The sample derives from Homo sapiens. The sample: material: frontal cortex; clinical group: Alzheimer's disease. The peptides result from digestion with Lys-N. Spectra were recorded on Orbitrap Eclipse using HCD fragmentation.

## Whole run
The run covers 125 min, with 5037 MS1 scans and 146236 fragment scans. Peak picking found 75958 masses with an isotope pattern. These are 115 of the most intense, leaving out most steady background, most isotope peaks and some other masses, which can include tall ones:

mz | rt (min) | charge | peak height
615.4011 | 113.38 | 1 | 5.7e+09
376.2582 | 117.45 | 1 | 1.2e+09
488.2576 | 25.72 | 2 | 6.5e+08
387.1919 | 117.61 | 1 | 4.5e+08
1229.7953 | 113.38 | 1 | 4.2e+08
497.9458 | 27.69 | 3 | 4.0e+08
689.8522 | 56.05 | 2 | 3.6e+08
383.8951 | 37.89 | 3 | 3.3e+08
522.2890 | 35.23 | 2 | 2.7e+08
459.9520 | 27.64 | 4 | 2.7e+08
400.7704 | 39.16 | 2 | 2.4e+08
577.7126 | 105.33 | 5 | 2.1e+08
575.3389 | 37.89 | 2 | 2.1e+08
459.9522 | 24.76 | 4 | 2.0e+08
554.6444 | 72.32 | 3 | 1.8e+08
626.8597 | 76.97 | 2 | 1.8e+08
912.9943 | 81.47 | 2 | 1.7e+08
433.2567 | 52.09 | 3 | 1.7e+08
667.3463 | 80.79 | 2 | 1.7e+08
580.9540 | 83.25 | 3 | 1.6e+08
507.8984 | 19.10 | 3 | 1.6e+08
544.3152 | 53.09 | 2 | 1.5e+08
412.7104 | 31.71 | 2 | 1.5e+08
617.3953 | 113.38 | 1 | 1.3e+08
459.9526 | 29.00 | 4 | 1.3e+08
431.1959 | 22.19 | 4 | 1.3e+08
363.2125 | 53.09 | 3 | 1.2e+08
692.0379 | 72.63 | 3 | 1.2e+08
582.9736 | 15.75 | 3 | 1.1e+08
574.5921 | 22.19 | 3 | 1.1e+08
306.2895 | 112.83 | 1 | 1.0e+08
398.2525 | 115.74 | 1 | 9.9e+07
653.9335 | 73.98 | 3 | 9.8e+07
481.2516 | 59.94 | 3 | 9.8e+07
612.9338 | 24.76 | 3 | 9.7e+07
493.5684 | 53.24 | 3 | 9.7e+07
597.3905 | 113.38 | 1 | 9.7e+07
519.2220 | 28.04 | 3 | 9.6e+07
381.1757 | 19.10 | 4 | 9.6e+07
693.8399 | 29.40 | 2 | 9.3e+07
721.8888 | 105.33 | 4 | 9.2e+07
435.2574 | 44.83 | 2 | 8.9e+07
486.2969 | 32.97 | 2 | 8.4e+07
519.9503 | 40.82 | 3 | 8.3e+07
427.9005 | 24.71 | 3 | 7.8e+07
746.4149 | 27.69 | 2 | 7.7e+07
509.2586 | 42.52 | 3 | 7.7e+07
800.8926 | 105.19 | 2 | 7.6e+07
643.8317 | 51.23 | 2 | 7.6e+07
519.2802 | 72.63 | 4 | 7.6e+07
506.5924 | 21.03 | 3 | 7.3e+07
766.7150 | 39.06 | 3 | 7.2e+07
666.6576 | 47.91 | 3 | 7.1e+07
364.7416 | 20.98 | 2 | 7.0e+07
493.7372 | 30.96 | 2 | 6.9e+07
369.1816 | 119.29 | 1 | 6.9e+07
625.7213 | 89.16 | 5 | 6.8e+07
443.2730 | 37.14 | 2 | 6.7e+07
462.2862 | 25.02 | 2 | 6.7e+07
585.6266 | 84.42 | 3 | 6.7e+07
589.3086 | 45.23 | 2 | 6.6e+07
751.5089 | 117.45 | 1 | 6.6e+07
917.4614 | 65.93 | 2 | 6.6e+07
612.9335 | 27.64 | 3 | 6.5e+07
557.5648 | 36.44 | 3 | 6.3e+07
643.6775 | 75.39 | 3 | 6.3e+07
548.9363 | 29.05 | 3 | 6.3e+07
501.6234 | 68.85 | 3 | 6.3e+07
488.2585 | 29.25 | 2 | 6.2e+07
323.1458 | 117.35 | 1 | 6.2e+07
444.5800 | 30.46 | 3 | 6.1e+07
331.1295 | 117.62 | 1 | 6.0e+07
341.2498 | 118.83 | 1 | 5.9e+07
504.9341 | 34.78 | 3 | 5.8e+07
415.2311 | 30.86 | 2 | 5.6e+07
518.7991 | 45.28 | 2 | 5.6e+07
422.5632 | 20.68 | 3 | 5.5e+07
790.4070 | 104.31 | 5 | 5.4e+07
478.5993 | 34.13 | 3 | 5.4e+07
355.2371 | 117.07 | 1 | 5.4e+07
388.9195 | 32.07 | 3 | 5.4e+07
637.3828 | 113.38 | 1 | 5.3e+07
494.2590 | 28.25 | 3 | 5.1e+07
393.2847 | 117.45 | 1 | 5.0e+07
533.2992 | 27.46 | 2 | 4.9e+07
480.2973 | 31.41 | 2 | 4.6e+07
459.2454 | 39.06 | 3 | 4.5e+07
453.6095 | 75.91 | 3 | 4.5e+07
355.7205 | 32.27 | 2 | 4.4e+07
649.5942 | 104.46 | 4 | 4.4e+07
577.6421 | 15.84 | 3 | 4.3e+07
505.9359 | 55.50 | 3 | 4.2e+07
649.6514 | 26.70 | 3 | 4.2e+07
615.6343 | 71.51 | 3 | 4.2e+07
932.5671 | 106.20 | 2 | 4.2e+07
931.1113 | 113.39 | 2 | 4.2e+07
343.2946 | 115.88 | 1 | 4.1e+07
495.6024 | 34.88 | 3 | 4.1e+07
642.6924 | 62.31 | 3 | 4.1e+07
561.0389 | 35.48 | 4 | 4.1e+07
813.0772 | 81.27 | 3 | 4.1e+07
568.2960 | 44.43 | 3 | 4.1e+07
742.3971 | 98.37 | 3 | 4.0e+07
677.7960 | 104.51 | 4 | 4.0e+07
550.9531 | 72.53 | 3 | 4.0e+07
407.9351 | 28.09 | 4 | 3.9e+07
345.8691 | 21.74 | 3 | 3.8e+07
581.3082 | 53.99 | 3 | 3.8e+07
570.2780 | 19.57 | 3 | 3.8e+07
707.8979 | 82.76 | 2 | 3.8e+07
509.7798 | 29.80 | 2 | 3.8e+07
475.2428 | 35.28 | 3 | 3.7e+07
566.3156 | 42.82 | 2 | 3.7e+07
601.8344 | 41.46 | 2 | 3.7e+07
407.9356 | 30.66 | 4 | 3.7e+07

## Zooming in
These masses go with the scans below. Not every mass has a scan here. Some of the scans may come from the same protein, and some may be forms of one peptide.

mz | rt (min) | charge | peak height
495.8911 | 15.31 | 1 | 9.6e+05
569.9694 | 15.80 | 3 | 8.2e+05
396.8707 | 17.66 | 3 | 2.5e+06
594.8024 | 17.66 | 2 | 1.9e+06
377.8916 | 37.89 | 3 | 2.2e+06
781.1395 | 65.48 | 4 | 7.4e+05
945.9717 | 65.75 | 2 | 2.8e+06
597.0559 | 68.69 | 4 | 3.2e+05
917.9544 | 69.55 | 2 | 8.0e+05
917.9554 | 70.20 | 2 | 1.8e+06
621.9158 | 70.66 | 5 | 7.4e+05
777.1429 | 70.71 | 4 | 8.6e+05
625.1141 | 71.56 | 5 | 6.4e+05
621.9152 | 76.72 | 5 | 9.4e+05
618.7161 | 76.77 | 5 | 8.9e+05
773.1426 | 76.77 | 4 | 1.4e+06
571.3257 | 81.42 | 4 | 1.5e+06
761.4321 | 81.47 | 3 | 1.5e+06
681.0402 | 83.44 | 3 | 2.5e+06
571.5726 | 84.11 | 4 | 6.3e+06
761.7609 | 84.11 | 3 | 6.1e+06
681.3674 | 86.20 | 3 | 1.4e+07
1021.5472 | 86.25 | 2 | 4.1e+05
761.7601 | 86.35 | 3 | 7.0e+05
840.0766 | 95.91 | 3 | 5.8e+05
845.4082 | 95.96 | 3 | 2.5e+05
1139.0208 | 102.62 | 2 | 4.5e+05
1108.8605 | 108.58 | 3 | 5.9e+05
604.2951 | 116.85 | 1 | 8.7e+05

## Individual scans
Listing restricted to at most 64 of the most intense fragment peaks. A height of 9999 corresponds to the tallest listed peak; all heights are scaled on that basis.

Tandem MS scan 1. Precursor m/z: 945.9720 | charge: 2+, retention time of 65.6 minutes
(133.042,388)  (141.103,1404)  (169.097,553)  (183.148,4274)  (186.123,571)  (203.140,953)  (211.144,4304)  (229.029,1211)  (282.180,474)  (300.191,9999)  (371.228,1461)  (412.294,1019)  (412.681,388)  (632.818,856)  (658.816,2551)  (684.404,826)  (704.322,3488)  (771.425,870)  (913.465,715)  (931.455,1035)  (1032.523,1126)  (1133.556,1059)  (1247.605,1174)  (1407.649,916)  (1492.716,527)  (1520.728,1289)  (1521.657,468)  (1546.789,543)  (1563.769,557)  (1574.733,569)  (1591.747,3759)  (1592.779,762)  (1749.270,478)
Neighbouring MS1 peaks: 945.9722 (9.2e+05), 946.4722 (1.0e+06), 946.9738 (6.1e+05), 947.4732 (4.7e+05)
Likeliest peptide: [+57.0215]-KIISNASC[+57.0215]TTNC[+57.0215]LAPLA (more likely than not, 65%) / K[+57.0215]IISNASC[+57.0215]TTNC[+57.0215]LAPLA (less likely, 25%)
The site of the modification is ambiguous.
Source protein: Glyceraldehyde-3-phosphate dehydrogenase (GAPDH, P04406)
Ions assigned (best match):
y3: 300.191
internal PL: 211.144
internal PL-CO: 183.148
b14: 1591.747
b12^2: 704.322
y4: 371.228
internal AP-CO: 141.103
b13: 1520.728
b11: 1247.605
b9: 1032.523
b10: 1133.556
b8: 931.455
b3: 412.294
y2: 203.140
b12: 1407.649
b7: 771.425
b6: 684.404
b8-H2O: 913.465
b1: 186.123
b14-NH3: 1574.733
a14: 1563.769
internal AP: 169.097
a13: 1492.716
b2-NH3: 282.180
immonium C(cam): 133.042

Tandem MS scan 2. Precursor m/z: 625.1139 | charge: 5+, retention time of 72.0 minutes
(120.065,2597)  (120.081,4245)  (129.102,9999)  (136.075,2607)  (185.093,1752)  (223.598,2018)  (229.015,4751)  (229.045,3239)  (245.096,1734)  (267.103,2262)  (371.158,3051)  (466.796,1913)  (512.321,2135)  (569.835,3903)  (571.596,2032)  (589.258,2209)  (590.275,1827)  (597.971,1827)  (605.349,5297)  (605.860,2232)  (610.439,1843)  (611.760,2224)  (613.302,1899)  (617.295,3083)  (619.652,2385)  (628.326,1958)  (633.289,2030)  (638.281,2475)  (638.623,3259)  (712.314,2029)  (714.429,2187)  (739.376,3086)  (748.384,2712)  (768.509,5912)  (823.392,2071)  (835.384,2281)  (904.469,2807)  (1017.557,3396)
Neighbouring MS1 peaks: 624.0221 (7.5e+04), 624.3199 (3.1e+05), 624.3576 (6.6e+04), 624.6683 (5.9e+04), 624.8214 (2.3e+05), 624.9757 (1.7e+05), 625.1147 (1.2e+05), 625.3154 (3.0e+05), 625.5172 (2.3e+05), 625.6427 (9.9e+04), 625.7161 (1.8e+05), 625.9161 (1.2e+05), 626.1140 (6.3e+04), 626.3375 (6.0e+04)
Likeliest peptide: KRVIISAPSADAPM[+15.9949]FVM[+15.9949]GVNHEKYDNSL (about even, 60%) / none of these (about even, 40%)
Source protein: Glyceraldehyde-3-phosphate dehydrogenase (GAPDH, P04406), if the peptide is right
Ions assigned:
b7: 768.509
b12^2: 605.349
immonium F: 120.081
b11^2: 569.835
y6: 739.376
internal PSAD: 371.158
immonium Y: 136.075
y16^3: 638.281
b10^2: 512.321
b5: 610.439

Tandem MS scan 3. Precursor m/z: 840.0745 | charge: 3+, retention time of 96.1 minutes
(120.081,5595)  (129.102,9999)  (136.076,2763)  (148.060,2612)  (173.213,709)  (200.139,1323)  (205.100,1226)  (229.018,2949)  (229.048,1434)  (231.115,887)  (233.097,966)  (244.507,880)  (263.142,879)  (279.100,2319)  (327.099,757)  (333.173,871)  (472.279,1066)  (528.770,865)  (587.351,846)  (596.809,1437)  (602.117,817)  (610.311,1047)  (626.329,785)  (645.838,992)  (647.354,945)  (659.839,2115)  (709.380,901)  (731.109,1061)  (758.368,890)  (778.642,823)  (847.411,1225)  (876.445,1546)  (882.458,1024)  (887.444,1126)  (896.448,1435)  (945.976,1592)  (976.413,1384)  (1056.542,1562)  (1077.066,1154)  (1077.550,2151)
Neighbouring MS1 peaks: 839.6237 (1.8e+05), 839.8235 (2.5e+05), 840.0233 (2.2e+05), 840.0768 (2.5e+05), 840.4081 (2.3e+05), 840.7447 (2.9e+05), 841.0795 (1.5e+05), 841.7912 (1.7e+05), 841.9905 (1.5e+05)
Likeliest peptide: KIKWGDAGAEYVVESTGVFTTME (highly likely, 90%)
Source protein: Glyceraldehyde-3-phosphate dehydrogenase (GAPDH, P04406)
Ions assigned:
immonium F: 120.081
immonium Y: 136.076
y1: 148.060
y2: 279.100
b12^2: 659.839
b18^2: 945.976
b10: 1056.542
b17^2: 896.448
b17-H2O^2: 887.444
b11^2: 610.311
b13^2: 709.380
b10^2: 528.770

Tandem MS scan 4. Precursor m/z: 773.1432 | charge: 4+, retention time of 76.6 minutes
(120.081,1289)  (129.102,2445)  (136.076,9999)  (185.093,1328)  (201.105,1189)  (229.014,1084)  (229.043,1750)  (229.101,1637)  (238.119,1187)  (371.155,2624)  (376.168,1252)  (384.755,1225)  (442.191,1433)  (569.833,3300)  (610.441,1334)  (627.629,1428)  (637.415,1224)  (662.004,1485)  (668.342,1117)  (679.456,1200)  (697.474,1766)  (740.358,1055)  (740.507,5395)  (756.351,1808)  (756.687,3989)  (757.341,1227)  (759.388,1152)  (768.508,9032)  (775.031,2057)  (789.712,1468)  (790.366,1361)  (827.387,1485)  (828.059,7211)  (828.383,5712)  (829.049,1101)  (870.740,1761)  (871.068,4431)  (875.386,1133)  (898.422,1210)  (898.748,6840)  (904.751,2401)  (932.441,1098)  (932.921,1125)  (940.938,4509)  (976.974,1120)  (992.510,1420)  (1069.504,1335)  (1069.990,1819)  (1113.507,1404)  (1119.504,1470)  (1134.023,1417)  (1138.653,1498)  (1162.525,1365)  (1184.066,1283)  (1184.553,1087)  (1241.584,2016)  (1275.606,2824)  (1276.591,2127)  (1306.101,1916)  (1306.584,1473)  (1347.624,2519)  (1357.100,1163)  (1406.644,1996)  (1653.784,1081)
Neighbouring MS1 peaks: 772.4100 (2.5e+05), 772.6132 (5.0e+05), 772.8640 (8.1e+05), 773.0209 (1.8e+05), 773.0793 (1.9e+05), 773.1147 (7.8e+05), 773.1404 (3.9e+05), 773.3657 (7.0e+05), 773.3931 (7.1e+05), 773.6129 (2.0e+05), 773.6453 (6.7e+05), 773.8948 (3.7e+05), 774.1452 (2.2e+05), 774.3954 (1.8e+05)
Likeliest peptide: KRVIISAPSADAPMFVMGVNHEKYDNSL (highly likely, 90%)
Source protein: Glyceraldehyde-3-phosphate dehydrogenase (GAPDH, P04406)
Ions assigned:
immonium Y: 136.076
b7: 768.508
y16^2: 940.938
b11^2: 569.833
y11: 1275.606
internal PSAD: 371.155
y12: 1406.644
b6: 697.474
b11: 1138.653
y23^3: 827.387
y9: 1119.504
internal PSADA: 442.191
y16^3: 627.629
y19^2: 1069.504
b5: 610.441
immonium F: 120.081
internal PMF: 376.168
b7^2: 384.755
b6-H2O: 679.456
y16-NH3^2: 932.441

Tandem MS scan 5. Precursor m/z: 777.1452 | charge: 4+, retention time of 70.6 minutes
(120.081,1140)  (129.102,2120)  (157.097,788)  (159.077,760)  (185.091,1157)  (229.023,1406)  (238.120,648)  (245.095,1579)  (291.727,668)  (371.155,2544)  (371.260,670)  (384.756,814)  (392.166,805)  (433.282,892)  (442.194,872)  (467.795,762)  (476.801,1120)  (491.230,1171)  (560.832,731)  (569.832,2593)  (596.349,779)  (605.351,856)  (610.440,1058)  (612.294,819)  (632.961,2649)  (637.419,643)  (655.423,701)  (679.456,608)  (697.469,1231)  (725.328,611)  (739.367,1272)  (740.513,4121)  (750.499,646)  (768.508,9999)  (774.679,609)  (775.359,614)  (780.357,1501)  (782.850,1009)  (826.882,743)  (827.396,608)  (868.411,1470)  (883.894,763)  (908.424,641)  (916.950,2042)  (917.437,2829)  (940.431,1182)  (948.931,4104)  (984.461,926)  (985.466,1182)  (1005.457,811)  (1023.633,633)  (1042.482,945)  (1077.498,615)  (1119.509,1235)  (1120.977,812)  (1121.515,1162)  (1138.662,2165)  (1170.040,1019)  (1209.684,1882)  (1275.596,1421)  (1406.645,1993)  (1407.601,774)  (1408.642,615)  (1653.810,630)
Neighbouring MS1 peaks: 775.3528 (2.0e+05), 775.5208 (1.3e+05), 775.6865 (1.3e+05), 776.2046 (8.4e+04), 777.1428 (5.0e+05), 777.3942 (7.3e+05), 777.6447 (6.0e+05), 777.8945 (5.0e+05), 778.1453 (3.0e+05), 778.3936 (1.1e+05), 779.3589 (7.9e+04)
Compared with scan 4, this peptide measures about 16.01 Da heavier. Shared peaks include scan 4's b6, b7, b7^2, b11, b11^2, y9, y11 and y12. Moved by the same mass, divided by the ion's charge: scan 4's y16^2 to 948.931, y16^3 to 632.961, y19^2 to 1077.498.
Likeliest peptide: KRVIISAPSADAPM[+15.9949]FVMGVNHEKYDNSL (highly likely, 90%) / KRVIISAPSADAPMFVM[+15.9949]GVNHEKYDNSL (less likely, 5%)
The site of the modification is ambiguous.
Source protein: Glyceraldehyde-3-phosphate dehydrogenase (GAPDH, P04406)
Ions assigned (best match):
b7: 768.508
a7: 740.513
y16^2: 948.931
y16^3: 632.961
b11^2: 569.832
internal PSAD: 371.155
b11: 1138.662
internal GV-CO: 129.102
y12: 1406.645
b12: 1209.684
internal PM[+15.9949]: 245.095
y7: 868.411
y11: 1275.596
y6: 739.367
y9: 1119.509
b6: 697.469
y16-NH3^2: 940.431
internal PM[+15.9949]FV: 491.230
internal PS: 185.091
immonium F: 120.081
b9^2: 476.801
b5: 610.440
y17^2: 984.461
b8^2: 433.282
internal PSADA: 442.194
b12^2: 605.351
b7^2: 384.756
y8: 1005.457
internal PM[+15.9949]F: 392.166
internal GV: 157.097
b12-H2O^2: 596.349
b9-H2O^2: 467.795
internal SA: 159.077
y14^2: 826.882
b11-H2O^2: 560.832
b7-H2O: 750.499
b10: 1023.633
y19^2: 1077.498
b6-H2O: 679.456

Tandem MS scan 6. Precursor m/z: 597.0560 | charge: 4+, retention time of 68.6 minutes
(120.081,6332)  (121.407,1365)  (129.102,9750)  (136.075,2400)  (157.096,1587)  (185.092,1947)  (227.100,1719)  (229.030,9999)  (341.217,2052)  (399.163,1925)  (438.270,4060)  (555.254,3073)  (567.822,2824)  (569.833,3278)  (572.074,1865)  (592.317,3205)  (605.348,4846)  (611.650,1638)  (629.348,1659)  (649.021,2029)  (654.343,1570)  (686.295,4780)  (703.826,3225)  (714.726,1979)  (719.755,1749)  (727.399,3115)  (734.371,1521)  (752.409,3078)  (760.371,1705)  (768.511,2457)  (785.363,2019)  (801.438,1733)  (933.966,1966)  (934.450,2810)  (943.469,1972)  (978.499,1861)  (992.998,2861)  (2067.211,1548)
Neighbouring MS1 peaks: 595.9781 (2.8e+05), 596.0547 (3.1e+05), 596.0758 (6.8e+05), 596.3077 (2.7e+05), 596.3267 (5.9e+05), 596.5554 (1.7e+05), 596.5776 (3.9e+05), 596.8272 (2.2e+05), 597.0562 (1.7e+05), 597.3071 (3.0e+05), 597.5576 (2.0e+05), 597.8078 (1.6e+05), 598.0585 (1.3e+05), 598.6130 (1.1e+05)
Compared with scan 5, this peptide measures about 720.36 Da lighter. Recurring here: that scan's b7, b11^2 and b12^2. Shifted by that mass: that scan's y12 to 686.295 (y6 here).
Likeliest peptide: KRVIISAPSADAPM[+15.9949]FVMGVNHE (highly likely, 90%)
Source protein: Glyceraldehyde-3-phosphate dehydrogenase (GAPDH, P04406)
Ions assigned:
immonium F: 120.081
b12^2: 605.348
y6: 686.295
b11^2: 569.833
b14^2: 727.399
y5: 555.254
b7: 768.511
y7: 785.363
y3: 399.163

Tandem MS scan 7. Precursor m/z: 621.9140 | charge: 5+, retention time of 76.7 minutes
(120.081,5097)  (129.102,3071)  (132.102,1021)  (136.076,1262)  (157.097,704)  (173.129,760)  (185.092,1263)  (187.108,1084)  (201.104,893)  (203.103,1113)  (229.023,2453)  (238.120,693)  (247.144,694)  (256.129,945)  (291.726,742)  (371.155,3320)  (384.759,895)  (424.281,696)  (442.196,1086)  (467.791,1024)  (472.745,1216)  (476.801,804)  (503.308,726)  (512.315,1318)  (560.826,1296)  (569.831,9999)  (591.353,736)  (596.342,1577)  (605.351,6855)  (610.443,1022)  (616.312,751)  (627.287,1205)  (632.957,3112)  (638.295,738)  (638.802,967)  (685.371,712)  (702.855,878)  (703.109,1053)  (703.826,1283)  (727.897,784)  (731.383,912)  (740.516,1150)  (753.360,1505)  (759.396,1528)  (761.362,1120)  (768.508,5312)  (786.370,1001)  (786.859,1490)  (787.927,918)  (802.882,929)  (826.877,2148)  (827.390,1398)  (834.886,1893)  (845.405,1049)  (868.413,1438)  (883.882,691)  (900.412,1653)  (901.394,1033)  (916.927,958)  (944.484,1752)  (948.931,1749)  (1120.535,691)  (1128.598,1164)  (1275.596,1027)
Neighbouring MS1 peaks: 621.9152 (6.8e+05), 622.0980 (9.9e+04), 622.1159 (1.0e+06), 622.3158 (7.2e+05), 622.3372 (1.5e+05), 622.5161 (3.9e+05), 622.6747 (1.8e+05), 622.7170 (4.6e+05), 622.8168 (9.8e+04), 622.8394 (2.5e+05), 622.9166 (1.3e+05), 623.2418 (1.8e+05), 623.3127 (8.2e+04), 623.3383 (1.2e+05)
Same neutral mass as scan 5, in a different charge state, but 6 min later. Recurring here: scan 5's b9^2, b11^2, b12^2, y7, y11, y14^2, y16^2 and y16^3.
Likeliest peptide: KRVIISAPSADAPM[+15.9949]FVMGVNHEKYDNSL (more likely than not, 70%) / KRVIISAPSADAPMFVM[+15.9949]GVNHEKYDNSL (less likely, 30%)
The site of the modification is ambiguous.
Source protein: Glyceraldehyde-3-phosphate dehydrogenase (GAPDH, P04406)
Ions assigned (best match):
b11^2: 569.831
b12^2: 605.351
b7: 768.508
immonium F: 120.081
internal PSAD: 371.155
y16^3: 632.957
internal GV-CO: 129.102
y14^2: 826.877
b18^2: 944.484
y16^2: 948.931
y15^2: 900.412
b12-H2O^2: 596.342
y13^2: 753.360
y7: 868.413
b10^2: 512.315
b11-H2O^2: 560.826
y12^2: 703.826
internal PS: 185.092
immonium Y: 136.076
a7: 740.516
internal PSADA: 442.196
y11: 1275.596
b9-H2O^2: 467.791
b5: 610.443
y1: 132.102
y11^2 isotope: 638.802
internal SAP: 256.129
b7^2: 384.759
b9^2: 476.801
y11^2: 638.295
b10-H2O^2: 503.308
internal GV: 157.097
b8-H2O^2: 424.281
internal FV: 247.144
internal SAP-H2O: 238.120

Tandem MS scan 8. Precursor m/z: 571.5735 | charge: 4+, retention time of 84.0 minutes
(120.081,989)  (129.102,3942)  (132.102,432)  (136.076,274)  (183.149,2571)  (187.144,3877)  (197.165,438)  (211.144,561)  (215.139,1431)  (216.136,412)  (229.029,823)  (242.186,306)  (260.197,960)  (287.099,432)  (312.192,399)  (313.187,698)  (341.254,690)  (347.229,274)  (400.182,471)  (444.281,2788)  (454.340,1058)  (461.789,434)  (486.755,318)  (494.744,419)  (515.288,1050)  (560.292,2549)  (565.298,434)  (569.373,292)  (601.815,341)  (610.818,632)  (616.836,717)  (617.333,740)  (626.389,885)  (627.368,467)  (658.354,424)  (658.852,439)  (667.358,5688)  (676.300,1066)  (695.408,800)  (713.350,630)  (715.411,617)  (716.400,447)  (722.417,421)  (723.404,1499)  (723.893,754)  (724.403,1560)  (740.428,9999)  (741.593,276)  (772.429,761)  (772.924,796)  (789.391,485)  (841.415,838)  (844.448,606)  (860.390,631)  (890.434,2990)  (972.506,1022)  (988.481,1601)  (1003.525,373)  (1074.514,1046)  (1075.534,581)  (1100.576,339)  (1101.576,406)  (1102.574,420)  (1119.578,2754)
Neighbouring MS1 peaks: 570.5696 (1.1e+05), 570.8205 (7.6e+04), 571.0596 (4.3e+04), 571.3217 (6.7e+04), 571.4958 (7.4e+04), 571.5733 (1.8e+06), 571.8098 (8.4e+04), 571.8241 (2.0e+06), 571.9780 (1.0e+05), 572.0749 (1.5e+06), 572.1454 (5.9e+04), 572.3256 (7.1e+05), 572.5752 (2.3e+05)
Likeliest peptide: KLVIN[+0.9840]GNPITIFQERDPSKI (almost certain, 98%)
Source protein: Glyceraldehyde-3-phosphate dehydrogenase (GAPDH, P04406)
Ions assigned:
b7: 740.428
y11^2: 667.358
internal IT-CO: 187.144
y4: 444.281
y9: 1119.578
internal PI-CO: 183.149
y9^2: 560.292
b7-NH3: 723.404
internal IT: 215.139
b4: 454.340
y13^3: 515.288
y8: 972.506
immonium F: 120.081
y2: 260.197
b6: 626.389
y13^2 isotope: 772.924
y13^2: 772.429
y12^2: 723.893
y10^2 isotope: 617.333
y10^2: 616.836
internal PSK: 313.187
b3: 341.254
y6: 715.411
y7: 844.448
internal PI: 211.144
internal IN[+0.9840]GN: 400.182
y11-NH3^2: 658.852
internal N[+0.9840]GN: 287.099
y1: 132.102
y11-H2O^2: 658.354
b7-H2O: 722.417
y9-H2O isotope: 1102.574
internal SK: 216.136
y9-H2O: 1101.576
internal PIT: 312.192
b18-H2O^2: 1003.525
y8^2: 486.755
b2: 242.186
b5: 569.373
y3: 347.229

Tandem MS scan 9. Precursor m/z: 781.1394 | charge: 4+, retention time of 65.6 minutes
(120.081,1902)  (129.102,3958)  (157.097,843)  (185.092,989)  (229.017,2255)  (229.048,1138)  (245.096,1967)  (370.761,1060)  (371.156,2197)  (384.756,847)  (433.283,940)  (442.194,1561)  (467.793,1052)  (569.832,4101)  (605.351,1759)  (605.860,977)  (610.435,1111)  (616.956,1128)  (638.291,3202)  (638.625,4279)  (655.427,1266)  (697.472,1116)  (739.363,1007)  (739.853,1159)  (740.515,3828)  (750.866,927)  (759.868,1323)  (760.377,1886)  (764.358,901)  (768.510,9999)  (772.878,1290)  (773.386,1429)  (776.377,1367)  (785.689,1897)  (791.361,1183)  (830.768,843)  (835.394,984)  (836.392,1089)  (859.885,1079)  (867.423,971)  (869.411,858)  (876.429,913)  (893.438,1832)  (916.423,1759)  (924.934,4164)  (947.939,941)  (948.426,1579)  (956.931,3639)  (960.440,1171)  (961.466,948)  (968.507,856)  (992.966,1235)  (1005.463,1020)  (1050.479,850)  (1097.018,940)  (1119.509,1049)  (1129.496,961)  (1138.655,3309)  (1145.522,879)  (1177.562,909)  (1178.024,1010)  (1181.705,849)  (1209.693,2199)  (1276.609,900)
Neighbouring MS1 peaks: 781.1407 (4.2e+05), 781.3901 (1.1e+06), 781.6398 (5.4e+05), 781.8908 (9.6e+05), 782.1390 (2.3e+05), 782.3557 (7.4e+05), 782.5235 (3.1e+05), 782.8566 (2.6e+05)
Compared with scan 5, this peptide measures about 15.98 Da heavier. The peaks in common include that scan's b8^2, b11, b11^2, b12, b12^2, y6, y8 and y9. Shifted by that mass, divided by the ion's charge: that scan's y16^2 to 956.931.
Likeliest peptide: KRVIISAPSADAPM[+15.9949]FVM[+15.9949]GVNHEKYDNSL (highly likely, 90%)
Source protein: Glyceraldehyde-3-phosphate dehydrogenase (GAPDH, P04406)
Ions assigned:
b7: 768.510
y16-CH4SO^2: 924.934
b11^2: 569.832
a7: 740.515
y16^2: 956.931
b11: 1138.655
b12: 1209.693
internal PSAD: 371.156
immonium F: 120.081
b12^2: 605.351
y16-NH3^2: 948.426
internal PSADA: 442.194
b6: 697.472
b5: 610.435
b9-H2O^2: 467.793
y9: 1119.509
y8: 1005.463
y6: 739.363
b8^2: 433.283
a12: 1181.705
b7^2: 384.756

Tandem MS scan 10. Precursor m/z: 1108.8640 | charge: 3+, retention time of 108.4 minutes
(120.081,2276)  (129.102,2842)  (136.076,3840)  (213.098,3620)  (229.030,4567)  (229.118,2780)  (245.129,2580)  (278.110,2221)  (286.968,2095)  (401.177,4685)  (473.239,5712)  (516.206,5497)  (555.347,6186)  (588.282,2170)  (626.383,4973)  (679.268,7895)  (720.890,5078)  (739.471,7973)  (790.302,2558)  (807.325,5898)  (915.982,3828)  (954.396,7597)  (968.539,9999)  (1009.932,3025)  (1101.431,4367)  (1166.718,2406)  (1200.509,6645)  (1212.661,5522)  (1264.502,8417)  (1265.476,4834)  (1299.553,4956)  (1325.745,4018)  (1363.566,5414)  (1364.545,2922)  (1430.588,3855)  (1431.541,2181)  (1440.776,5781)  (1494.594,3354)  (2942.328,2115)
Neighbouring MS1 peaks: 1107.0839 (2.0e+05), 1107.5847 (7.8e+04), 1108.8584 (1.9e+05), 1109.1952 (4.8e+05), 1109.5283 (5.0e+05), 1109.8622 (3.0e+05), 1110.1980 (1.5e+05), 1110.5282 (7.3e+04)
Likeliest peptide: KVDIVAINDPFIDLNYMVYM[+15.9949]FQYDSTHG (highly likely, 90%)
Source protein: Glyceraldehyde-3-phosphate dehydrogenase (GAPDH, P04406)
Ions assigned:
b9: 968.539
y10: 1264.502
b7: 739.471
y6: 679.268
y8: 954.396
b5: 555.347
y7: 807.325
b13: 1440.776
internal DPFI: 473.239
b11: 1212.661
y5: 516.206
y11: 1363.566
b13^2: 720.890
b6: 626.383
y4: 401.177
y9: 1101.431
b12: 1325.745
immonium Y: 136.076
b16^2: 915.982
y2: 213.098
y12: 1494.594
internal DI: 229.118
internal PF: 245.129
y7-NH3: 790.302
immonium F: 120.081

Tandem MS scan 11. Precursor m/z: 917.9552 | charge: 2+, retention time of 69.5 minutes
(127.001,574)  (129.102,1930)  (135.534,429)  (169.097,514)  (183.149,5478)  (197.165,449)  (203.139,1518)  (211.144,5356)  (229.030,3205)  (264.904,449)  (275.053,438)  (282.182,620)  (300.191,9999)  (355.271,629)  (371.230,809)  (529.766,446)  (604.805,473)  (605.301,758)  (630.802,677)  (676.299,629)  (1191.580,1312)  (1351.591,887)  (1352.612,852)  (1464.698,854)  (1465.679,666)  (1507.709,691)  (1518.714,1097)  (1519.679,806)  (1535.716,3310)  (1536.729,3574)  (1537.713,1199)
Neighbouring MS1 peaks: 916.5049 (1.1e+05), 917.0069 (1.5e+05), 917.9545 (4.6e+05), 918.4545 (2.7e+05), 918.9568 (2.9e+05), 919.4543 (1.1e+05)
Likeliest peptide: KIISNASC[+57.0215]TTN[+0.9840]C[+57.0215]LAPLA (about even, 45%) / KIISN[+0.9840]ASC[+57.0215]TTNC[+57.0215]LAPLA (about even, 40%) / none of these (less likely, 15%)
The site of the modification is ambiguous.
Source protein: Glyceraldehyde-3-phosphate dehydrogenase (GAPDH, P04406)
Ions assigned (best match):
y3: 300.191
internal PL-CO: 183.149
internal PL: 211.144
b14 isotope: 1536.729
b14: 1535.716
y2: 203.139
b11: 1191.580
b14-NH3: 1518.714
b12: 1351.591
b13: 1464.698
y4: 371.230
b12^2: 676.299
b3: 355.271
y3-H2O: 282.182
internal AP: 169.097
b10-H2O^2: 529.766

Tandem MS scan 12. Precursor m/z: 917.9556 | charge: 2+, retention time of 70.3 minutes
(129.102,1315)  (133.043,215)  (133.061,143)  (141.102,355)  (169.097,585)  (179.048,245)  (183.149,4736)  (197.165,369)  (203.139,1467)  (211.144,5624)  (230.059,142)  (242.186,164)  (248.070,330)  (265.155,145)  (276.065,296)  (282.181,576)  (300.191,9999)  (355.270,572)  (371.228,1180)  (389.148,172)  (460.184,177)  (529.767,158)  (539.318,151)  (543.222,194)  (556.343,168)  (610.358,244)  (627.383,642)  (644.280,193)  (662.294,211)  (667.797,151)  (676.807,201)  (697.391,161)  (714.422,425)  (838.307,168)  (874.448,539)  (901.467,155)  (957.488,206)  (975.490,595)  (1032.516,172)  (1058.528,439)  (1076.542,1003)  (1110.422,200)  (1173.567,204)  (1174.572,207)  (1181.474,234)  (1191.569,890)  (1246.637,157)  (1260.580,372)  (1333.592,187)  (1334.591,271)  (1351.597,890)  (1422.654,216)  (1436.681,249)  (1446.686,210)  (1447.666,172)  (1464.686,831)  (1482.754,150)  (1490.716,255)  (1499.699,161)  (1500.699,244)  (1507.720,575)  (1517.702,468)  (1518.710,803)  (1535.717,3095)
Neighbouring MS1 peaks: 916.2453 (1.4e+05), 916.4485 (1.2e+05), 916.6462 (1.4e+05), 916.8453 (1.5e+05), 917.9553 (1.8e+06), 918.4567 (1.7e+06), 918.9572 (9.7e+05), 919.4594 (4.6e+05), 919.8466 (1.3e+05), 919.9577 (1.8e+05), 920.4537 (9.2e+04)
Likeliest peptide: KIISNASC[+57.0215]TTN[+0.9840]C[+57.0215]LAPLA (almost certain, 99%)
Source protein: Glyceraldehyde-3-phosphate dehydrogenase (GAPDH, P04406)
Ions assigned:
y3: 300.191
internal PL: 211.144
internal PL-CO: 183.149
b14: 1535.717
y2: 203.139
y4: 371.228
b10: 1076.542
b11: 1191.569
b12: 1351.597
b13: 1464.686
b14-NH3: 1518.710
b6: 627.383
b9: 975.490
internal AP: 169.097
y3-H2O: 282.181
a14: 1507.720
b3: 355.270
b8: 874.448
b14-H2O: 1517.702
b10-H2O: 1058.528
b7: 714.422
internal AP-CO: 141.102
internal SC[+57.0215]: 248.070
internal N[+0.9840]C[+57.0215]: 276.065
b12-H2O isotope: 1334.591
a13: 1436.681
b6-NH3: 610.358
immonium C(cam): 133.043
b13-H2O: 1446.686
b11-H2O isotope: 1174.572
b9-H2O: 957.488
b11-H2O: 1173.567
b12-H2O: 1333.592
internal N[+0.9840]C[+57.0215]LA: 460.184
internal N[+0.9840]C[+57.0215]L: 389.148
b13-NH3: 1447.666
b5: 556.343
b2: 242.186
b7-NH3: 697.391
b10-H2O^2: 529.767
b5-NH3: 539.318
b12-NH3^2: 667.797
internal SC[+57.0215]-H2O: 230.059

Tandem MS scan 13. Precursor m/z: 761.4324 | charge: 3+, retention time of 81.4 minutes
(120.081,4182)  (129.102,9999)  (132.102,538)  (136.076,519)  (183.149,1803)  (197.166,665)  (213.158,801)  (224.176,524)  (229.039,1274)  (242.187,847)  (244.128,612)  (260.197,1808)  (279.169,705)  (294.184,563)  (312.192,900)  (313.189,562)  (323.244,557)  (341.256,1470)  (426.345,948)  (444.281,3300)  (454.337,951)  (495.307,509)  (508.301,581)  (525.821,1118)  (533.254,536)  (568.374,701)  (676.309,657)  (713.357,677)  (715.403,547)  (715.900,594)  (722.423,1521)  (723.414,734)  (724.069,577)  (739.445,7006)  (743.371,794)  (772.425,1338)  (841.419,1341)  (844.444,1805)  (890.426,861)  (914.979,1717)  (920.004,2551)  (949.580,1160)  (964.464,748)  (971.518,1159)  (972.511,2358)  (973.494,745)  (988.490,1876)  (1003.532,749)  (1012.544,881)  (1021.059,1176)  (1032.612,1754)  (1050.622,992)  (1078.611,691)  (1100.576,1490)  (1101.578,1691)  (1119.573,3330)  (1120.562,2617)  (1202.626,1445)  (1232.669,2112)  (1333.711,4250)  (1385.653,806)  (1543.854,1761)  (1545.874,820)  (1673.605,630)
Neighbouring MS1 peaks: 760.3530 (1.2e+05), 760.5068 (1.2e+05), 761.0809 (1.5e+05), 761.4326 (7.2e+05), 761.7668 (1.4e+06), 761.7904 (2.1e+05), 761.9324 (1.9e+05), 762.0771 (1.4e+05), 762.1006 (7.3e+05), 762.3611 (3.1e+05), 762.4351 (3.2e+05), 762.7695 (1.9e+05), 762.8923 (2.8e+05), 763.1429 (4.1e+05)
Against scan 8, this peptide measures about 0.99 Da lighter. Shared peaks include that scan's y1, y2, y4, y6, y7, y8, y9 and y13^2. Moved by the same mass: scan 8's b5 to 568.374, b7 to 739.445.
Likeliest peptide: KLVINGNPITIFQERDPSKI (almost certain, 99%)
Source protein: Glyceraldehyde-3-phosphate dehydrogenase (GAPDH, P04406)
Ions assigned:
b7: 739.445
y11: 1333.711
immonium F: 120.081
y9: 1119.573
y4: 444.281
b16^2: 920.004
y8: 972.511
y10: 1232.669
y2: 260.197
y7: 844.444
y13: 1543.854
b10-H2O: 1032.612
y16^2: 914.979
y9-H2O: 1101.578
b7-NH3: 722.423
b3: 341.256
y13^2: 772.425
y18^2: 1021.059
b9: 949.580
y17^2: 971.518
b10^2: 525.821
b10: 1050.622
b4: 454.337
a4: 426.345
internal PIT: 312.192
y18-NH3^2: 1012.544
b2: 242.187
internal LV: 213.158
b18-NH3^2: 1003.532
b5: 568.374
internal PSK: 313.189
b3-H2O: 323.244
y6: 715.403
y1: 132.102
b2-H2O: 224.176

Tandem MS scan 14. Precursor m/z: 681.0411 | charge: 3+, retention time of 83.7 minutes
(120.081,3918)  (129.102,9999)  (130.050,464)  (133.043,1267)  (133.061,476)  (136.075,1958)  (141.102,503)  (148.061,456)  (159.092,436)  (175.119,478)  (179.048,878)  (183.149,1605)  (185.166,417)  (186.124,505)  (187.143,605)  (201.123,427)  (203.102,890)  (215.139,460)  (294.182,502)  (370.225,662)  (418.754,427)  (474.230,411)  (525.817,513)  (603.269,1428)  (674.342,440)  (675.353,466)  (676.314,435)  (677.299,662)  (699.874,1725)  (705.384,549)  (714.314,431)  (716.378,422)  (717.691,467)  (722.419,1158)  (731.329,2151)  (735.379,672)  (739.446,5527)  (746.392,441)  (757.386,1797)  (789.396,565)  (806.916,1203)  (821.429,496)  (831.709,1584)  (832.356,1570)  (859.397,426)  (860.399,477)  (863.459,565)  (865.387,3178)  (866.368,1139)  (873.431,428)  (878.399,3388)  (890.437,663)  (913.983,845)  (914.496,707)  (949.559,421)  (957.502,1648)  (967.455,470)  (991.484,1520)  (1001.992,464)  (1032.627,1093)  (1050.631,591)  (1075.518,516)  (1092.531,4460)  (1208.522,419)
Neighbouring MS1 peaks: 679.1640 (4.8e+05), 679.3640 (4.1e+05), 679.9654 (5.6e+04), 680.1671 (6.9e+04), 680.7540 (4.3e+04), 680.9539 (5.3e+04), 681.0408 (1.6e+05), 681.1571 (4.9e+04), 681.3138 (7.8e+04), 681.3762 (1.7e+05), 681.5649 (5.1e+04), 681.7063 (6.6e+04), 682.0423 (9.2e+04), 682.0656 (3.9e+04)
Compared with scan 13, the neutral mass is about 241.17 Da lighter. Shared peaks include scan 13's b7, b10 and b10^2. Moved by the same mass: scan 13's y4 to 203.102 (y2 here), y6 to 474.230 (y4 here), y7 to 603.269 (y5 here), y8 to 731.329 (y6 here), y9 to 878.399 (y7 here).
Likeliest peptide: KLVINGNPITIFQERDPS (almost certain, 99%)
Source protein: Glyceraldehyde-3-phosphate dehydrogenase (GAPDH, P04406)
Ions assigned:
b7: 739.446
y9: 1092.531
immonium F: 120.081
y7: 878.399
y6: 731.329
y8: 991.484
y5: 603.269
b7-NH3: 722.419
b10-H2O: 1032.627
y2: 203.102
b7^2: 370.225
b10: 1050.631
b10^2: 525.817
b8^2: 418.754
y4: 474.230

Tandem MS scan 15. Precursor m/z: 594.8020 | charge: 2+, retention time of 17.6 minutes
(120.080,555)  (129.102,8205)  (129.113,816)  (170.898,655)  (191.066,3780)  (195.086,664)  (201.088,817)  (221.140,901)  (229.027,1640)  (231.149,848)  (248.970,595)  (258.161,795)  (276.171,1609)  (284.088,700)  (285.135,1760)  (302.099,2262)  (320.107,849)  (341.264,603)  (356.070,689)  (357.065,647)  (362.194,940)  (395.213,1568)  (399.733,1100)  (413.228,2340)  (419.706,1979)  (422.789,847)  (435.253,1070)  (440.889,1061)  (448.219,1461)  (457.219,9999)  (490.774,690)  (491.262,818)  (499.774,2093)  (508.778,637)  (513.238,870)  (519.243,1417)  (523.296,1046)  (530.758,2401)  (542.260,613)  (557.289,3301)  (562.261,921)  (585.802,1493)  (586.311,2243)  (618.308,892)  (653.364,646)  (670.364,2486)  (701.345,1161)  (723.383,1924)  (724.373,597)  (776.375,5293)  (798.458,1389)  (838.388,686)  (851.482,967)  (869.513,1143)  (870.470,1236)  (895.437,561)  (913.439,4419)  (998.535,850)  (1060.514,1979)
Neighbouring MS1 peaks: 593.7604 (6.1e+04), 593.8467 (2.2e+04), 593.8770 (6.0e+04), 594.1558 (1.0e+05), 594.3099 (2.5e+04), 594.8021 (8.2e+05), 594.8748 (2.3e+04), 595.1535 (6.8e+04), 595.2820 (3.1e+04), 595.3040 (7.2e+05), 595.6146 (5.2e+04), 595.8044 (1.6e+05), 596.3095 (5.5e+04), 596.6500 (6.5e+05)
Likeliest peptide: KFHGTVKAEN[+0.9840]G (almost certain, 99%)
Source protein: Glyceraldehyde-3-phosphate dehydrogenase (GAPDH, P04406)
Ions assigned:
y9^2: 457.219
y8: 776.375
y9: 913.439
y2: 191.066
b10^2: 557.289
b6: 670.364
y10^2: 530.758
b3: 413.228
y3-H2O: 302.099
b9^2: 499.774
y10: 1060.514
internal FH: 285.135
b2: 276.171
b3-H2O: 395.213
prec-H2O^2: 585.802
y9-H2O^2: 448.219
y5: 519.243
b7: 798.458
y7-H2O: 701.345
b8: 869.513
b7^2: 399.733
b8^2: 435.253
b8-H2O: 851.482
y6: 618.308
b9: 998.535
y3: 320.107
b9-NH3^2: 491.262
internal AE: 201.088
b2-H2O: 258.161
b9-H2O^2: 490.774
internal HG: 195.086
y9-H2O: 895.437
immonium F: 120.080

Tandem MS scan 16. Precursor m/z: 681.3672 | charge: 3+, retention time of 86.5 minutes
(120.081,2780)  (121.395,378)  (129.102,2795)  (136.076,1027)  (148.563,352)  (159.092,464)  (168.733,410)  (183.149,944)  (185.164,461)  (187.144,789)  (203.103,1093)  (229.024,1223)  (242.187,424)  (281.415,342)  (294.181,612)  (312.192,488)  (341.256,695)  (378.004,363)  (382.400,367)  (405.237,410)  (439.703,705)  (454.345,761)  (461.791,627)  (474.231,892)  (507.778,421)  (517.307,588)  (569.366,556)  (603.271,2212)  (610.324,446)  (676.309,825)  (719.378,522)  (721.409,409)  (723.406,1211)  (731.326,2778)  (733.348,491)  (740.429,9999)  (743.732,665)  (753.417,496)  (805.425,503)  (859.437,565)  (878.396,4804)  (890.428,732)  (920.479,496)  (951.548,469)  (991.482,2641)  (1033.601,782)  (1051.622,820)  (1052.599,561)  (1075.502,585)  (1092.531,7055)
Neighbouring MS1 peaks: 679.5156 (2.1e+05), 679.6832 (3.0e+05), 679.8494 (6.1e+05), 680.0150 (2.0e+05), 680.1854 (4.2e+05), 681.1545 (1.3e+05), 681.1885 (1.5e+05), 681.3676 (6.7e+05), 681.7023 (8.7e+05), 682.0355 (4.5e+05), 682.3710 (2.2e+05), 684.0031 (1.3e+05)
Relative to scan 14, the neutral mass is about 0.98 Da heavier. Shared peaks include that scan's y2, y4, y5, y6, y7, y8 and y9. Moved by the same mass: that scan's b7 to 740.429, b10 to 1051.622.
Likeliest peptide: KLVIN[+0.9840]GNPITIFQERDPS (highly likely, 95%)
Source protein: Glyceraldehyde-3-phosphate dehydrogenase (GAPDH, P04406)
Ions assigned:
b7: 740.429
y9: 1092.531
y7: 878.396
immonium F: 120.081
y6: 731.326
y8: 991.482
y5: 603.271
b7-NH3: 723.406
y2: 203.103
y4: 474.231
b10: 1051.622
b10-H2O: 1033.601
b4: 454.345
y7^2: 439.703
b3: 341.256
internal PIT-H2O: 294.181
b10-H2O^2: 517.307
y9-NH3: 1075.502
b5: 569.366
internal PIT: 312.192
b2: 242.187

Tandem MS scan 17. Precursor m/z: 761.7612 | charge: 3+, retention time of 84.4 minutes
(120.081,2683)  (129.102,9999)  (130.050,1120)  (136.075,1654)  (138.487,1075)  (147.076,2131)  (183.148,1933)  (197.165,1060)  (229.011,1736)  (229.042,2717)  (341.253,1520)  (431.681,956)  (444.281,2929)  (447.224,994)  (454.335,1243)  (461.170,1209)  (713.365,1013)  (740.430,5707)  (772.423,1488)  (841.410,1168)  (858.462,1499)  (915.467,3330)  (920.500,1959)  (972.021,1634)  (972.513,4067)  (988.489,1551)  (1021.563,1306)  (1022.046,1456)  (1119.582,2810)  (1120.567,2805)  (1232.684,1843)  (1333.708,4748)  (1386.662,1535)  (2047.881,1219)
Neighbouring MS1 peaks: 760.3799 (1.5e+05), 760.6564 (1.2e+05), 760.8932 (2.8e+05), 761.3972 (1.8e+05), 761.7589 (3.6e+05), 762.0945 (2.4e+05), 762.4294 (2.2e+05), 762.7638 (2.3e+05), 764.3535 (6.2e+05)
Same neutral mass as scan 8, at another charge and at about the same time. A modification may sit on another residue here, which would move the fragments between the two sites. Recurring here: that scan's b3, b4, b7, y4, y8, y9 and y13^2.
Likeliest peptide: KLVINGN[+0.9840]PITIFQERDPSKI (more likely than not, 75%) / KLVIN[+0.9840]GNPITIFQERDPSKI (less likely, 20%)
The site of the modification is ambiguous.
Source protein: Glyceraldehyde-3-phosphate dehydrogenase (GAPDH, P04406)
Ions assigned (best match):
b7: 740.430
y11: 1333.708
y8: 972.513
y16^2: 915.467
y4: 444.281
y9: 1119.582
immonium F: 120.081
b16^2: 920.500
y10: 1232.684
y17^2: 972.021
b3: 341.253
y15^2: 858.462
y13^2: 772.423
y18^2: 1021.563
b4: 454.335

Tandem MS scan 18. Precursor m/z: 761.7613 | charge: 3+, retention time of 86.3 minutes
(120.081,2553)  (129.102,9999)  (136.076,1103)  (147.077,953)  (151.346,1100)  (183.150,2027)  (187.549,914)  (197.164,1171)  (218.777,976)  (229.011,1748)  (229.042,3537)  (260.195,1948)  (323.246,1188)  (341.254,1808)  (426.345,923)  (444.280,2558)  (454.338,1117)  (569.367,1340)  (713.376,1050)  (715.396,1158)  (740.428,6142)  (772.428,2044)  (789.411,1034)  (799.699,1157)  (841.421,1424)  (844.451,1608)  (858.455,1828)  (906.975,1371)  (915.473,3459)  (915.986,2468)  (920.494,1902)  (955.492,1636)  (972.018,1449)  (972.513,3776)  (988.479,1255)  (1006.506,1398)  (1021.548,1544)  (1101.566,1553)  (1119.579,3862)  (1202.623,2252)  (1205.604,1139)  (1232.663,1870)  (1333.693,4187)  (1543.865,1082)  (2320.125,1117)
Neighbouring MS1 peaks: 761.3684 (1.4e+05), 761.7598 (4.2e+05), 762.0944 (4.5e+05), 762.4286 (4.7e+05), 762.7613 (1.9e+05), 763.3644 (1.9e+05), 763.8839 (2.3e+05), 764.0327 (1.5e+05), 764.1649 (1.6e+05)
Same neutral mass as scan 8, at another charge, but 2 min later. Shared peaks include scan 8's b5, b7, y2, y4, y7, y8, y9 and y13^2.
Likeliest peptide: KLVIN[+0.9840]GNPITIFQERDPSKI (more likely than not, 70%) / KLVINGN[+0.9840]PITIFQERDPSKI (less likely, 30%)
The site of the modification is ambiguous.
Source protein: Glyceraldehyde-3-phosphate dehydrogenase (GAPDH, P04406)
Ions assigned (best match):
b7: 740.428
y11: 1333.693
y9: 1119.579
y8: 972.513
y16^2: 915.473
y4: 444.280
immonium F: 120.081
y13^2: 772.428
y2: 260.195
b16^2: 920.494
y10: 1232.663
b3: 341.254
y8-NH3: 955.492
y7: 844.451
y9-H2O: 1101.566
y18^2: 1021.548
y17^2: 972.018
b5: 569.367
b3-H2O: 323.246
b4: 454.338
y13: 1543.865
a4: 426.345

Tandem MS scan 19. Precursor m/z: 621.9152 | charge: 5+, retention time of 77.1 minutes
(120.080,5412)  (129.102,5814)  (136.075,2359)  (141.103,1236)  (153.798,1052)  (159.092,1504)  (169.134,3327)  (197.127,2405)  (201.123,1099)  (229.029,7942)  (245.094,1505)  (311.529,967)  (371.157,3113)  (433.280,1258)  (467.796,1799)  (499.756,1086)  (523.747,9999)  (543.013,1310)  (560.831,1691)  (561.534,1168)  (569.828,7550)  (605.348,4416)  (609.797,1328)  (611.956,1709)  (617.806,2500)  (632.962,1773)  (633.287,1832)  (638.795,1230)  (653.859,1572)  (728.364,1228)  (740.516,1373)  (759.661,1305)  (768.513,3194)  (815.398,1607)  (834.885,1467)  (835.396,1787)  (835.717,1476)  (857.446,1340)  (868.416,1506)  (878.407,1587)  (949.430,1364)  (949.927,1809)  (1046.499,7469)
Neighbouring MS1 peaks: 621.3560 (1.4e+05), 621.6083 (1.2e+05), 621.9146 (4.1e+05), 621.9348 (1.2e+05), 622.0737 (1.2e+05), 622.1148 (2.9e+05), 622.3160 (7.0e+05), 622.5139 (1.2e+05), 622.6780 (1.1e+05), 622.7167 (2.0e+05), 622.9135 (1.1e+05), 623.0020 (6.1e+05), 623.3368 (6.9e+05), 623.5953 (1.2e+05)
Same neutral mass as scan 5, in a different charge state, but 6 min later. A modification may sit on another residue here, which would move the fragments between the two sites. The peaks in common include that scan's b7, b8^2, b11^2, b12^2, y7 and y16^3.
Likeliest peptide: KRVIISAPSADAPMFVM[+15.9949]GVNHEKYDNSL (more likely than not, 75%) / KRVIISAPSADAPM[+15.9949]FVMGVNHEKYDNSL (less likely, 10%)
The site of the modification is ambiguous.
Source protein: Glyceraldehyde-3-phosphate dehydrogenase (GAPDH, P04406)
Ions assigned (best match):
b11^2: 569.828
immonium F: 120.080
b12^2: 605.348
b7: 768.513
internal PSAD: 371.157
immonium Y: 136.075
b9-H2O^2: 467.796
y16^3: 632.962
b11-H2O^2: 560.831
y7: 868.416
y14^2: 834.885
a7: 740.516
y10^2: 609.797
b8^2: 433.280
y2-H2O: 201.123

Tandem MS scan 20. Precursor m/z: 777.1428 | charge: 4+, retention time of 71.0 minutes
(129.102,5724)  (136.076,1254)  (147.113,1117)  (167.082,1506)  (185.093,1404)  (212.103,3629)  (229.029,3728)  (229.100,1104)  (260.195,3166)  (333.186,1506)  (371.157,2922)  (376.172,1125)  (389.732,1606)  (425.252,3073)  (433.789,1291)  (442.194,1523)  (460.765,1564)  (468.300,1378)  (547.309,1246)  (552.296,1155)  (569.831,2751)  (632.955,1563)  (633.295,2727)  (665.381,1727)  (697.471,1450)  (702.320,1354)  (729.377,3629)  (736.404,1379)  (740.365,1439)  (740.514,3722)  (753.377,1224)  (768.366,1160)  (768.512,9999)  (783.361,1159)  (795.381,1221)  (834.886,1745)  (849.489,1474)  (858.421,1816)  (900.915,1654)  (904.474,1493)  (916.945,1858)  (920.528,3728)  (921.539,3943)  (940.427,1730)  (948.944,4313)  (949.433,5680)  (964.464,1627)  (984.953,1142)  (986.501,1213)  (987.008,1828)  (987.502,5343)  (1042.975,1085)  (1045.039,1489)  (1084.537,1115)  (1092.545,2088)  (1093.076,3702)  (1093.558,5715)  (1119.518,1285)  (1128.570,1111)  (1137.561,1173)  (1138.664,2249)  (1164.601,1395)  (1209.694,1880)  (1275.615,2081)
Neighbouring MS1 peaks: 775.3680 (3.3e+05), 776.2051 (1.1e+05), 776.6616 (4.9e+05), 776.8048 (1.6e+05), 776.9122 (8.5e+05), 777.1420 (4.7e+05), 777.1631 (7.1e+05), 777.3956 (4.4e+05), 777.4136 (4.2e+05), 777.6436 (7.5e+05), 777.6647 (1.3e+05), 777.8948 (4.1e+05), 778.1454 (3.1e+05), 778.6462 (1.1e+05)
Same precursor as scan 5 and at about the same time. A modification may sit on another residue here, which would move the fragments between the two sites. The peaks in common include scan 5's b7, b11, b11^2, b12, y9, y11, y16^2 and y16^3.
Likeliest peptide: KRVIISAPSADAPMFVM[+15.9949]GVNHEKYDNSL (more likely than not, 80%) / KRVIISAPSADAPM[+15.9949]FVMGVNHEKYDNSL (less likely, 10%)
The site of the modification is ambiguous.
Source protein: Glyceraldehyde-3-phosphate dehydrogenase (GAPDH, P04406)
Ions assigned (best match):
b7: 768.512
y16^2: 948.944
a7: 740.514
internal PSAD: 371.157
b11^2: 569.831
y16^3 isotope: 633.295
b11: 1138.664
y11: 1275.615
b12: 1209.694
y14^2: 834.886
y16-NH3^2: 940.427
y16^3: 632.955
internal PSADA: 442.194
b6: 697.471
y9: 1119.518
immonium Y: 136.076
internal PMF: 376.172

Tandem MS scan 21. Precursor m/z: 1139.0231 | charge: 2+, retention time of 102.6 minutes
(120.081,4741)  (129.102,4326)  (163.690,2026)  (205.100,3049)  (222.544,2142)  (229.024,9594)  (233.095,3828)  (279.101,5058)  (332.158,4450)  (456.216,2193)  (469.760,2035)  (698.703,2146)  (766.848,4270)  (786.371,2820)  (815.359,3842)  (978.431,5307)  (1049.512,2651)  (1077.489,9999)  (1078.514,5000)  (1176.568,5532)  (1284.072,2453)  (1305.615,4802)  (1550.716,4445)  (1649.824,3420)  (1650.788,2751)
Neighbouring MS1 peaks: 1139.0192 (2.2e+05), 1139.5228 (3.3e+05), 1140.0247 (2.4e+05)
Likeliest peptide: KWGDAGAEYVVESTGVFTTME (highly likely, 90%)
Source protein: Glyceraldehyde-3-phosphate dehydrogenase (GAPDH, P04406)
Ions assigned:
b10: 1077.489
b11: 1176.568
b9: 978.431
y2: 279.101
b12: 1305.615
immonium F: 120.081
b15: 1550.716
b15-H2O^2: 766.848
b8: 815.359
internal TM: 233.095
internal TM-CO: 205.100

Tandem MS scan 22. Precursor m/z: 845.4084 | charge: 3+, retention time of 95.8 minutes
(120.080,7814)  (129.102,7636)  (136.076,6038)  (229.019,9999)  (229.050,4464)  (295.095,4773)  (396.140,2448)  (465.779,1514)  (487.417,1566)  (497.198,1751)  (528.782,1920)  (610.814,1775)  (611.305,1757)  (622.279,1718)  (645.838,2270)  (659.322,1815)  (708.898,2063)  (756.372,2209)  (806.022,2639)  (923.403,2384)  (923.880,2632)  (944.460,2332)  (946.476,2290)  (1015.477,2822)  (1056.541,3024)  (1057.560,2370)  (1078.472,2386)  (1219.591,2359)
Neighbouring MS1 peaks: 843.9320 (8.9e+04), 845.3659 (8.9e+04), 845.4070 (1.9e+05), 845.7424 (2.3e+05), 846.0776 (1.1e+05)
Compared with scan 3, this peptide measures about 16.00 Da heavier. Shared peaks include scan 3's b10 and b10^2. Moved by the same mass: scan 3's y2 to 295.095.
Likeliest peptide: KIKWGDAGAEYVVESTGVFTTM[+15.9949]E (about even, 60%) / none of these (about even, 40%)
Source protein: Glyceraldehyde-3-phosphate dehydrogenase (GAPDH, P04406), if the peptide is right
Ions assigned:
immonium F: 120.080
immonium Y: 136.076
y2: 295.095
b10: 1056.541
y3: 396.140
b11: 1219.591
b10^2: 528.782
y4: 497.198

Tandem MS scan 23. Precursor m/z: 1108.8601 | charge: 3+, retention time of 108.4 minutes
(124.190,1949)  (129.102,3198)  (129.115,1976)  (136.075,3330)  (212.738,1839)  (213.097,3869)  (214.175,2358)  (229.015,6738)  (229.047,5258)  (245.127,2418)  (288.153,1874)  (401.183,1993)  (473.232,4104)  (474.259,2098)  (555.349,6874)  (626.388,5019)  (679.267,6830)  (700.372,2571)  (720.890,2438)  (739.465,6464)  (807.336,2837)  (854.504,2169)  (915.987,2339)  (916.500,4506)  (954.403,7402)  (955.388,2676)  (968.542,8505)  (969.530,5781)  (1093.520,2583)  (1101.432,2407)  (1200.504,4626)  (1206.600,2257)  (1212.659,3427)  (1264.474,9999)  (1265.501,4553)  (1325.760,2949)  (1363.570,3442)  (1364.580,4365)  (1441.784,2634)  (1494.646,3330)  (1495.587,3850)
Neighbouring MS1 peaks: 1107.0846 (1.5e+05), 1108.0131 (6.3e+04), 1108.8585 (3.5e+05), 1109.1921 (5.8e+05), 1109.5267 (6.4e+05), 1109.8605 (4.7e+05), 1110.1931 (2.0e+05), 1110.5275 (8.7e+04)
The same precursor as scan 10 and at about the same time. Recurring here: scan 10's b16^2, y2, y4, y6, y7, y8, y9 and y11.
Likeliest peptide: KVDIVAINDPFIDLNYMVYM[+15.9949]FQYDSTHG (almost certain, 99%)
Source protein: Glyceraldehyde-3-phosphate dehydrogenase (GAPDH, P04406)
Ions assigned:
y10: 1264.474
b9: 968.542
y8: 954.403
b5: 555.349
y6: 679.267
b7: 739.465
b6: 626.388
y10-CH4SO: 1200.504
y11 isotope: 1364.580
y2: 213.097
y11: 1363.570
b11: 1212.659
immonium Y: 136.075
b12: 1325.760
y7: 807.336
b13^2: 720.890
internal PF: 245.127
y9: 1101.432
b16^2: 915.987
y4: 401.183

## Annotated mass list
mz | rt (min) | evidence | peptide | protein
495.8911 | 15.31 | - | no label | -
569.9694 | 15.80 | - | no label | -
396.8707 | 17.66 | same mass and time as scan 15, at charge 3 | KFHGTVKAEN[+0.9840]G | GAPDH
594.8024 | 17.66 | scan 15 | KFHGTVKAEN[+0.9840]G | GAPDH
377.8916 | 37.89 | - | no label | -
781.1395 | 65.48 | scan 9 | KRVIISAPSADAPM[+15.9949]FVM[+15.9949]GVNHEKYDNSL | GAPDH
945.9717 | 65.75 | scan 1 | [+57.0215]-KIISNASC[+57.0215]TTNC[+57.0215]LAPLA (site uncertain) | GAPDH
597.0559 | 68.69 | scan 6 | KRVIISAPSADAPM[+15.9949]FVMGVNHE | GAPDH
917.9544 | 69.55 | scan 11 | KIISNASC[+57.0215]TTN[+0.9840]C[+57.0215]LAPLA (site uncertain) | GAPDH
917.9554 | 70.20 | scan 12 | KIISNASC[+57.0215]TTN[+0.9840]C[+57.0215]LAPLA | GAPDH
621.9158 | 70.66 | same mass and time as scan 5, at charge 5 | KRVIISAPSADAPM[+15.9949]FVMGVNHEKYDNSL (site uncertain) | GAPDH
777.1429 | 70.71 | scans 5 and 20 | KRVIISAPSADAPM[+15.9949]FVMGVNHEKYDNSL (site uncertain) | GAPDH
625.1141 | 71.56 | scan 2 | KRVIISAPSADAPM[+15.9949]FVM[+15.9949]GVNHEKYDNSL (uncertain) | GAPDH, if the peptide is right
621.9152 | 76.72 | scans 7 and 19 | KRVIISAPSADAPMFVM[+15.9949]GVNHEKYDNSL (site uncertain) | GAPDH
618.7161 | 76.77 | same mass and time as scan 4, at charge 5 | KRVIISAPSADAPMFVMGVNHEKYDNSL | GAPDH
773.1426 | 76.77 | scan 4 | KRVIISAPSADAPMFVMGVNHEKYDNSL | GAPDH
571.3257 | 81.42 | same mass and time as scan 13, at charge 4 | KLVINGNPITIFQERDPSKI | GAPDH
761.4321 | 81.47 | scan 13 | KLVINGNPITIFQERDPSKI | GAPDH
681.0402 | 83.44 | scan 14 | KLVINGNPITIFQERDPS | GAPDH
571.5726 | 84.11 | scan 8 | KLVIN[+0.9840]GNPITIFQERDPSKI | GAPDH
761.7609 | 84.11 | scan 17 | KLVINGN[+0.9840]PITIFQERDPSKI (site uncertain) | GAPDH
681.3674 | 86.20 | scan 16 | KLVIN[+0.9840]GNPITIFQERDPS | GAPDH
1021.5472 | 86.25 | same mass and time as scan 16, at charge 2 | KLVIN[+0.9840]GNPITIFQERDPS | GAPDH
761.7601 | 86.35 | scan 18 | KLVIN[+0.9840]GNPITIFQERDPSKI (site uncertain) | GAPDH
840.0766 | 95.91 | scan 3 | KIKWGDAGAEYVVESTGVFTTME | GAPDH
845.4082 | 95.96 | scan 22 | KIKWGDAGAEYVVESTGVFTTM[+15.9949]E (uncertain) | GAPDH, if the peptide is right
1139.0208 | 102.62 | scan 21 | KWGDAGAEYVVESTGVFTTME | GAPDH
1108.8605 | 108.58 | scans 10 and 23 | KVDIVAINDPFIDLNYMVYM[+15.9949]FQYDSTHG | GAPDH
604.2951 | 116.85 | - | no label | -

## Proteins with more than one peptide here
- Scans 1, 3, 4, 5, 6, 7, 8, 9, 10, 11, 12, 13, 14, 15, 16, 17, 18, 19, 20, 21 and 23: 9 peptides of Glyceraldehyde-3-phosphate dehydrogenase (GAPDH, P04406). These scans cover residues 27-106 and 117-161 of its 335 residues. Scans 2 and 22 may belong here too.